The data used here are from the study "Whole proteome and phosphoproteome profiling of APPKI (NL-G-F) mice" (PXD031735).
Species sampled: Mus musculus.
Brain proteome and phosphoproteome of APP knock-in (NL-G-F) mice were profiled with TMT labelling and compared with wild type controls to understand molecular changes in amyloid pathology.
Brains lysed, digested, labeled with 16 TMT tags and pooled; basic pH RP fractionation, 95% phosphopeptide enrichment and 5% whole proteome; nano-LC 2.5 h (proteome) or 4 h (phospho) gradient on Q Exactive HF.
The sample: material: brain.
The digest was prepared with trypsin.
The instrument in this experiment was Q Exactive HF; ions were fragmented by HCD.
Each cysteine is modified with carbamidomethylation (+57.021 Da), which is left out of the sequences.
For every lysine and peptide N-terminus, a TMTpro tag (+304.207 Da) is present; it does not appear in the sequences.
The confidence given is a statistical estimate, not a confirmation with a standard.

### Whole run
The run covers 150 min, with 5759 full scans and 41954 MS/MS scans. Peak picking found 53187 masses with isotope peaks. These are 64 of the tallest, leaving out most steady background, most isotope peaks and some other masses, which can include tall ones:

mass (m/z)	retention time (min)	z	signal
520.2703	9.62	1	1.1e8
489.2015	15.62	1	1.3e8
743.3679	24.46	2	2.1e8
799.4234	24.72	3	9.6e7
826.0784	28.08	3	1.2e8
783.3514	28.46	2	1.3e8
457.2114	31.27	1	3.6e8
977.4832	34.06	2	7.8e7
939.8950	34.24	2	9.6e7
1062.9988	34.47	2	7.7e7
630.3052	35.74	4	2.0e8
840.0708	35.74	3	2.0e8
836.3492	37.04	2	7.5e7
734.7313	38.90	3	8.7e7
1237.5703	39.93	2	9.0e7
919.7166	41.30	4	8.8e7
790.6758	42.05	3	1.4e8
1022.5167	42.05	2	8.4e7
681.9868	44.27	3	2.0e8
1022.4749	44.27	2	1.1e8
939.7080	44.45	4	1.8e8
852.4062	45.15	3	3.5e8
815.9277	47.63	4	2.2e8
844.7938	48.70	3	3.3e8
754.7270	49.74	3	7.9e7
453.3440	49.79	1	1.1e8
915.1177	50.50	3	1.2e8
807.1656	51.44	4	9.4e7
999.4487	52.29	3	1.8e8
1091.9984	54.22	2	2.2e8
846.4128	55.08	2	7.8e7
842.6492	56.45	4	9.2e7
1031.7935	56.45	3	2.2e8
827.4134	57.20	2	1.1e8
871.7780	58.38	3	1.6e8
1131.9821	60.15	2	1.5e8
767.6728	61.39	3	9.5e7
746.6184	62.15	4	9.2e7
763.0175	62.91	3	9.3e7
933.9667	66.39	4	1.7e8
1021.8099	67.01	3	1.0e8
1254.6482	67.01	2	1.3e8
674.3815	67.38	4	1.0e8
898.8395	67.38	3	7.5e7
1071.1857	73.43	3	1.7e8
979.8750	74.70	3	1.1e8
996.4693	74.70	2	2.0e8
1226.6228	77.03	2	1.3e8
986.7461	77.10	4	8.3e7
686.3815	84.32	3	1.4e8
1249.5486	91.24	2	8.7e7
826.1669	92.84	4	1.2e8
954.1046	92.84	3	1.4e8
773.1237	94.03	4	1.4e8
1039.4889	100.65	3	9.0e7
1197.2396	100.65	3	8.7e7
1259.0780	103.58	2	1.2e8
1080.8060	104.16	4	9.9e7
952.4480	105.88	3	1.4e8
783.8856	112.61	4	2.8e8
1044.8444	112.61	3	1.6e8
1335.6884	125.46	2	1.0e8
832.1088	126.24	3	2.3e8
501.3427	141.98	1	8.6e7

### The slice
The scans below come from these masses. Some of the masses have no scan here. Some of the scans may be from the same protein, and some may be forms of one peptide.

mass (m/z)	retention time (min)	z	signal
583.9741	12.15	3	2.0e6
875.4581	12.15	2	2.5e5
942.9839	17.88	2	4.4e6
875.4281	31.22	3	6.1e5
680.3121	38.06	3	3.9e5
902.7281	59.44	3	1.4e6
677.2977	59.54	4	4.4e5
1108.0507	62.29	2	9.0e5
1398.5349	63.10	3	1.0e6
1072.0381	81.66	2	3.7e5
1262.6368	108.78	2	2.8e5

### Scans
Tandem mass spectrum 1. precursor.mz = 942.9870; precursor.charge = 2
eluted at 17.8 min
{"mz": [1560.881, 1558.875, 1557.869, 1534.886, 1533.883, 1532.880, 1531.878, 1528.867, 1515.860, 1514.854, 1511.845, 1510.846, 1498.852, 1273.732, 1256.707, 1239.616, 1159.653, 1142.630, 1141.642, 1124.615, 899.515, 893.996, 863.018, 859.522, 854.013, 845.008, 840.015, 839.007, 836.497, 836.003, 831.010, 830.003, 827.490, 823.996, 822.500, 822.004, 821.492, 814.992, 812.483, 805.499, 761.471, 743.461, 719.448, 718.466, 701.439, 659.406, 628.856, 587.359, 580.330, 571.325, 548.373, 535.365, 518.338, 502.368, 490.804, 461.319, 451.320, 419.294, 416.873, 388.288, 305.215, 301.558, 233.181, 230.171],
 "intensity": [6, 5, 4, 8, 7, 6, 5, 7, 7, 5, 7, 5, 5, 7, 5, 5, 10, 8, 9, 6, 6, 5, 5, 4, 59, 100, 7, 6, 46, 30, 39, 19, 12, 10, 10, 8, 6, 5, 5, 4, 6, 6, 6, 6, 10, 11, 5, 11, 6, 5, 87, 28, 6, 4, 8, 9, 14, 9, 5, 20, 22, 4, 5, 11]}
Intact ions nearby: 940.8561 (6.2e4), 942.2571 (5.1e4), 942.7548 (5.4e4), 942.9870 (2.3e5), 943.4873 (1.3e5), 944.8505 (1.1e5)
Proposed peptide: RGSRS(+79.97)S(+79.97)IEPK [possible] or RGS(+79.97)RS(+79.97)SIEPK [unlikely] or RGS(+79.97)RSS(+79.97)IEPK [unlikely]
Assigned peaks (best match):
- 305.215: tag ion
- 451.320: y1
- 461.319: b1
- 518.338: b2
- 548.373: y2
- 587.359: b3-H2O
- 659.406: y3-H2O
- 743.461: b4-H2O
- 761.471: b4
- 859.522: y5-H3PO4
- 893.996: prec-H3PO4++
- 1239.616: b8-H3PO4

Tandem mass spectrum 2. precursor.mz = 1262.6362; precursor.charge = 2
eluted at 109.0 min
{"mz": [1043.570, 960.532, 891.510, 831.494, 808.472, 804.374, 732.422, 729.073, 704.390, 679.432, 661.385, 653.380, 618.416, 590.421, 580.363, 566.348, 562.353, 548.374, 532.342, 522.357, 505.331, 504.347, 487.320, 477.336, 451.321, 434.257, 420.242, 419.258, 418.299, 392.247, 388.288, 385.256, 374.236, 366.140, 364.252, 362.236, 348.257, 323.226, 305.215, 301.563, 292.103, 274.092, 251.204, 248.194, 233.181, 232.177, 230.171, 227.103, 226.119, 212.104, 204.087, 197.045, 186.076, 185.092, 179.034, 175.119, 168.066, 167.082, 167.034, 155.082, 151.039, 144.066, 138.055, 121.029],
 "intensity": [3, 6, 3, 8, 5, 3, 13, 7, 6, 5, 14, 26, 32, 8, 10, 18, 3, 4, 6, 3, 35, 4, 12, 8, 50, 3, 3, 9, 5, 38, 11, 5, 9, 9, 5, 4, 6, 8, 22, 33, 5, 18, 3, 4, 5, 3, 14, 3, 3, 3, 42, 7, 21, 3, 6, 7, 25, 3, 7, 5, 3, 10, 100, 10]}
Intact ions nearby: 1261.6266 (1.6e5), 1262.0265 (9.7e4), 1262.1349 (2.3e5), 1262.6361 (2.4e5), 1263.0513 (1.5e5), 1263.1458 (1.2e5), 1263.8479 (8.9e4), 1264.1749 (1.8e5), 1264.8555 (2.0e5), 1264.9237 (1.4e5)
Proposed peptide: SLLPNS(+79.97)SQDELM(+15.99)EVEK via the M+1 peak [possible] or SLLPNSS(+79.97)QDELM(+15.99)EVEK via the M+1 peak [unlikely]
Assigned peaks (best match):
- 305.215: tag ion
- 364.252: a1
- 392.247: b1
- 451.321: y1
- 477.336: a2
- 487.320: b2-H2O
- 505.331: b2
- 562.353: y2-H2O
- 580.363: y2
- 590.421: a3
- 618.416: b3
- 679.432: y3
- 808.472: y4
- 891.510: y5-CH4SO

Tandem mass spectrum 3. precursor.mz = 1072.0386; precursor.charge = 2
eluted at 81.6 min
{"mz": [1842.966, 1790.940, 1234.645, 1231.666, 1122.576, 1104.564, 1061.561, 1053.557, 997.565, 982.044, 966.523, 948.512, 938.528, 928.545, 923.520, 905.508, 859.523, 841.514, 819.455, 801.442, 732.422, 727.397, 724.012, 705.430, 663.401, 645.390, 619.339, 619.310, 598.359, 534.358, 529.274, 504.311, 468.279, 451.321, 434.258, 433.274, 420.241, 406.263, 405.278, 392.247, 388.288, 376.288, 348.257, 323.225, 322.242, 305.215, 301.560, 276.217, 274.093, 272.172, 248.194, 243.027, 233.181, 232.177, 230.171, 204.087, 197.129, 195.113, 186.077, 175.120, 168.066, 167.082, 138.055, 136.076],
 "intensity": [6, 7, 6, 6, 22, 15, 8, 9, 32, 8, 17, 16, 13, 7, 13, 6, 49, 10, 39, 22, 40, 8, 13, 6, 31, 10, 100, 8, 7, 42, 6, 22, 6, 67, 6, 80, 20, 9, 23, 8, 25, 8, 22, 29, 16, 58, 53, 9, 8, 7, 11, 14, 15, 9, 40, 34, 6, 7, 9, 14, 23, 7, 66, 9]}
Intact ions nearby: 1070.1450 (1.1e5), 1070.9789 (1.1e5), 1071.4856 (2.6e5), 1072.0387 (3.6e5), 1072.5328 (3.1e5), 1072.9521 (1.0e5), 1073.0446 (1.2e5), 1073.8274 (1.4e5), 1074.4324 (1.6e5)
Proposed peptide: QADLSFSS(+79.97)PVEM(+15.99)K [confident]
Assigned peaks:
- 305.215: tag ion
- 405.278: a1
- 433.274: b1
- 451.321: y1
- 504.311: b2
- 534.358: y2-CH4SO
- 598.359: y2
- 619.339: b3
- 663.401: y3-CH4SO
- 727.397: y3
- 732.422: b4
- 801.442: b5-H2O
- 819.455: b5
- 859.523: y5-CH4SO
- 905.508: y5-H2O
- 923.520: y5
- 938.528: a6
- 948.512: b6-H2O
- 966.523: b6
- 1053.557: b7
- 1122.576: b8-H3PO4

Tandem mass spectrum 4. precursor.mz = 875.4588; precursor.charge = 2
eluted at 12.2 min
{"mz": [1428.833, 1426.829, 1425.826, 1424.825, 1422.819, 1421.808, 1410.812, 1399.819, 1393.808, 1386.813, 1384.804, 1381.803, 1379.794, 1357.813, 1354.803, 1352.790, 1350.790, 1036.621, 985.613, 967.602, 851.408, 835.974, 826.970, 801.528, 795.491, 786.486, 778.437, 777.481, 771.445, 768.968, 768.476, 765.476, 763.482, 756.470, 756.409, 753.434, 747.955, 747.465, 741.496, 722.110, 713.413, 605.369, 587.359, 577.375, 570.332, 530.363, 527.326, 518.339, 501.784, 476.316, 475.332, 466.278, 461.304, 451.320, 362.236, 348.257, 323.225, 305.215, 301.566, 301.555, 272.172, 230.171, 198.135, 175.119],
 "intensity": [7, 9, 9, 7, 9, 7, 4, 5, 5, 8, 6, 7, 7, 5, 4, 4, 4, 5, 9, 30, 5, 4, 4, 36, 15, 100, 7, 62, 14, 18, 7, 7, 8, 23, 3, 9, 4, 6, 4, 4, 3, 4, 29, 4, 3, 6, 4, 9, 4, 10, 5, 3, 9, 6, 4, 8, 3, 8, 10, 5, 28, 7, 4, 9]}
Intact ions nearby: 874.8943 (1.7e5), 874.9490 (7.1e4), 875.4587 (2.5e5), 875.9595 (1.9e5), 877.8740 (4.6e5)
Proposed peptide: GRS(+79.97)PS(+79.97)PKPR [confident]
Assigned peaks:
- 175.119: y1
- 272.172: y2
- 305.215: tag ion
- 362.236: b1
- 518.339: b2
- 587.359: b3-H3PO4
- 801.528: y4
- 851.408: b5-H3PO4
- 967.602: y6-H3PO4

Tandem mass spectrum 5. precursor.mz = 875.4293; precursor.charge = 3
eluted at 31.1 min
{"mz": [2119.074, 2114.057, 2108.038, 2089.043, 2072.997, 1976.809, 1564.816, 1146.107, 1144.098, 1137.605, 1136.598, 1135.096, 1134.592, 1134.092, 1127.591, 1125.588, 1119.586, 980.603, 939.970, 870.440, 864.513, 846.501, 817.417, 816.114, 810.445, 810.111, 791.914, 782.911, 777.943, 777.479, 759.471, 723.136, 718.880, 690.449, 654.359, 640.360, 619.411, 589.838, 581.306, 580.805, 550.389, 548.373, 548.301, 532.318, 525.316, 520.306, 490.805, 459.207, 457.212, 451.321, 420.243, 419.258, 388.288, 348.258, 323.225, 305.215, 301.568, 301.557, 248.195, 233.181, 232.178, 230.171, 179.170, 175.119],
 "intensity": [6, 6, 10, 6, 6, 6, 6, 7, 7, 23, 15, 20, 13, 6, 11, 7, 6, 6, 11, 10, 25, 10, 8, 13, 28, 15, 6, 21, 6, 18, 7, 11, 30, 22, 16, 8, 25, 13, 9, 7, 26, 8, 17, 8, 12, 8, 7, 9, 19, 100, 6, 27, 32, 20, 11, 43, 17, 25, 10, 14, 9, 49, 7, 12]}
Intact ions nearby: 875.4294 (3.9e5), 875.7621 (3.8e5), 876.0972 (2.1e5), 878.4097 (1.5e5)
Proposed peptide: NEKS(+79.97)EEEQSSAS(+79.97)VK [confident]
Assigned peaks:
- 305.215: tag ion
- 419.258: b1
- 451.321: y1
- 490.805: b3++
- 520.306: a2
- 525.316: b4-H3PO4++
- 548.301: b2
- 550.389: y2
- 589.838: b5-H3PO4++
- 619.411: y3-H3PO4
- 654.359: b6-H3PO4++
- 690.449: y4-H3PO4
- 718.880: b7-H3PO4++
- 777.479: y5-H3PO4
- 782.911: b8-H3PO4++
- 864.513: y6-H3PO4
- 980.603: b3
- 1564.816: b8-H3PO4
- 2108.038: y13-H3PO4

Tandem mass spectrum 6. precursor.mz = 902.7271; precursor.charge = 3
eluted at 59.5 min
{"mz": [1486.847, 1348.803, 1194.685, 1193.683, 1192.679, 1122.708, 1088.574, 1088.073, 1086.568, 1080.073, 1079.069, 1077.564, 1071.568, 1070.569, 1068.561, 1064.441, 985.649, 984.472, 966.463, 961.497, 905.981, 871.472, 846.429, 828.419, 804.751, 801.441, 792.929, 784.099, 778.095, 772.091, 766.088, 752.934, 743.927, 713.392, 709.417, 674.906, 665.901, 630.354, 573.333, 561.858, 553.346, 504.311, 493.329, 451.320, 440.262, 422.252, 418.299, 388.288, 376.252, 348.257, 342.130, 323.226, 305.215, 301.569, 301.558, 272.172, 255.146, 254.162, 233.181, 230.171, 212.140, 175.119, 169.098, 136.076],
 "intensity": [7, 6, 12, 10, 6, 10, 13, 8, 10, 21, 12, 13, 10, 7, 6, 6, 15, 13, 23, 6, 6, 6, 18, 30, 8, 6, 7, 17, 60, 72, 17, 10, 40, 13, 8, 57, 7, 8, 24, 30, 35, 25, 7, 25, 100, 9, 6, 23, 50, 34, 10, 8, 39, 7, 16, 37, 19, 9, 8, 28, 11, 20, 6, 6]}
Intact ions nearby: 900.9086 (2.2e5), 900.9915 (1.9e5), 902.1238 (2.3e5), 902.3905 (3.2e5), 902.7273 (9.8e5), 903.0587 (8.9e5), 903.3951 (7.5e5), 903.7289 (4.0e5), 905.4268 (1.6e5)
Proposed peptide: AQS(+79.97)GT(+79.97)DS(+79.97)S(+79.97)PEHKIPAPR [confident]
Assigned peaks:
- 169.098: PA internal
- 175.119: y1
- 254.162: y2-H2O
- 255.146: y2-NH3
- 272.172: y2
- 305.215: tag ion
- 348.257: a1
- 376.252: b1
- 422.252: y4-H2O
- 440.262: y4
- 493.329: y6++
- 504.311: b2
- 553.346: y5
- 561.858: y7++
- 573.333: b3-H3PO4
- 630.354: b4-H3PO4
- 665.901: y9-H2O++
- 674.906: y9++
- 709.417: y10-H3PO4++
- 985.649: y6
- 1122.708: y7
- 1348.803: y9

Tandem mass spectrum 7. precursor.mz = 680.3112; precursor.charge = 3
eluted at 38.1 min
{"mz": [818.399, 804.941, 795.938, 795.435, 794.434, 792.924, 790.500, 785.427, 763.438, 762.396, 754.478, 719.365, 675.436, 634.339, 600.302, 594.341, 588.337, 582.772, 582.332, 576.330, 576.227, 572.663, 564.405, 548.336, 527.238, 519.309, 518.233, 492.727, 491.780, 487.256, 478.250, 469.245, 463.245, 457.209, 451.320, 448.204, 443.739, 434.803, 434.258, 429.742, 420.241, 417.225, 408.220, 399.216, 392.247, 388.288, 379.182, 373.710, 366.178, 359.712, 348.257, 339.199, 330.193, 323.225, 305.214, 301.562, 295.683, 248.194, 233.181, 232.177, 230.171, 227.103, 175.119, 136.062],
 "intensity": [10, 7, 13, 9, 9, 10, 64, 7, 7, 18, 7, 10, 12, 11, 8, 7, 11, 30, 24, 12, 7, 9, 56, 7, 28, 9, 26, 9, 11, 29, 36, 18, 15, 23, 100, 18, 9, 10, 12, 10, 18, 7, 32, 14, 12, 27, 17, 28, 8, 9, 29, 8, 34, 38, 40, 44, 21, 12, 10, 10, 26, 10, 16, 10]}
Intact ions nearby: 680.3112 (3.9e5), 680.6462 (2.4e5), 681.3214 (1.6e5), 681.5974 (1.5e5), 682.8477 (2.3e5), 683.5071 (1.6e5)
Proposed peptide: ERS(+79.97)SS(+79.97)AS(+79.97)PELK [probable] or ERSS(+79.97)S(+79.97)AS(+79.97)PELK [unlikely]
Assigned peaks (best match):
- 295.683: b2++
- 305.214: tag ion
- 330.193: b3-H3PO4++
- 373.710: b4-H3PO4++
- 379.182: b3++
- 434.258: b1
- 451.320: y1
- 457.209: b5-H3PO4++
- 492.727: b6-H3PO4++
- 564.405: y2
- 576.227: b7-H3PO4++
- 675.436: y3-H2O
- 790.500: y4

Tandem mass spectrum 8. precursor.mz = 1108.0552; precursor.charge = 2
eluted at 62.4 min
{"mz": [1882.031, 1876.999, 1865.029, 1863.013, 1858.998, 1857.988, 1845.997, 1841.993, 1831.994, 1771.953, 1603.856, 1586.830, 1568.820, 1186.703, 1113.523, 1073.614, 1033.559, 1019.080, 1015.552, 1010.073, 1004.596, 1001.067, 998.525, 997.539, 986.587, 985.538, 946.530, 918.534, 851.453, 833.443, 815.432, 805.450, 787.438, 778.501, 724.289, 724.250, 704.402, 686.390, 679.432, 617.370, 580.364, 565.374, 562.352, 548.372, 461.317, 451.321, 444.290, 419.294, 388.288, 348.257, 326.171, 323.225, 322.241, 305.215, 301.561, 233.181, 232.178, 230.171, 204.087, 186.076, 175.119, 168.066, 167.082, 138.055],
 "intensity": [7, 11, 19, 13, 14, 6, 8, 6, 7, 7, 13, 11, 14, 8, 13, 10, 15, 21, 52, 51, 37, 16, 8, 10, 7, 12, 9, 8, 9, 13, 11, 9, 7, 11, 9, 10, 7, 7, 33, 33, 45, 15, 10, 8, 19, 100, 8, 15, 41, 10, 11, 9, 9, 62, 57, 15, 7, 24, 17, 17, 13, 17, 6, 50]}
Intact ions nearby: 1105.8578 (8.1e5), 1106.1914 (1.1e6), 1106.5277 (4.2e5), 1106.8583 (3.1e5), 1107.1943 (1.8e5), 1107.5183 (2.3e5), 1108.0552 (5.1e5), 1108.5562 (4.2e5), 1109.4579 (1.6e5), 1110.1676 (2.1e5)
Proposed peptide: RSS(+79.97)SELS(+79.97)PEVVEK [possible] or RSSS(+79.97)ELS(+79.97)PEVVEK [unlikely] or RS(+79.97)SSELS(+79.97)PEVVEK [unlikely]
Assigned peaks (best match):
- 305.215: tag ion
- 326.171: PEV internal
- 451.321: y1
- 461.317: b1
- 562.352: y2-H2O
- 580.364: y2
- 617.370: b3-H3PO4
- 679.432: y3
- 704.402: b4-H3PO4
- 778.501: y4
- 833.443: b5-H3PO4
- 946.530: b6-H3PO4
- 986.587: y6-H2O
- 1004.596: y6
- 1073.614: y7-H3PO4
- 1113.523: b7-H3PO4
- 1186.703: y8-H3PO4

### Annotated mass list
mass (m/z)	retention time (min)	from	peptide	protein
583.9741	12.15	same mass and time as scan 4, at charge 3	GRS(+79.97)PS(+79.97)PKPR	Srrm2
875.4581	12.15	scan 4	GRS(+79.97)PS(+79.97)PKPR	Srrm2
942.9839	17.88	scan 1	RGSRS(+79.97)S(+79.97)IEPK (site uncertain)	Srrm2
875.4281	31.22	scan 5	NEKS(+79.97)EEEQSSAS(+79.97)VK	Hnrnpc
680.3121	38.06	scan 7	ERS(+79.97)SS(+79.97)AS(+79.97)PELK (site uncertain)	Srrm2
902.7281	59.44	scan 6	AQS(+79.97)GT(+79.97)DS(+79.97)S(+79.97)PEHKIPAPR	Srrm2
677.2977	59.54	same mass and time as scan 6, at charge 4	AQS(+79.97)GT(+79.97)DS(+79.97)S(+79.97)PEHKIPAPR	Srrm2
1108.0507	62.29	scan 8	RSS(+79.97)SELS(+79.97)PEVVEK (site uncertain)	Srrm2
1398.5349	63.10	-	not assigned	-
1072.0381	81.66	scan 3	QADLSFSS(+79.97)PVEM(+15.99)K	Hnrnpc
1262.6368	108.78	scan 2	SLLPNS(+79.97)SQDELM(+15.99)EVEK via the M+1 peak (site uncertain)	Srrm2

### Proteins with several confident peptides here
- Scans 1, 2, 4, 6, 7 and 8: 6 peptides of Serine/arginine repetitive matrix protein 2 (Srrm2, Q8BTI8). These scans cover residues 1188-1203, 1337-1349, 1374-1384, 1570-1586, 1626-1635 and 1716-1724 of its 2703 residues.
- Scans 3 and 5: 2 peptides of Heterogeneous nuclear ribonucleoproteins C1/C2 (Hnrnpc, Q9Z204). These scans cover residues 225-251 of its 313 residues.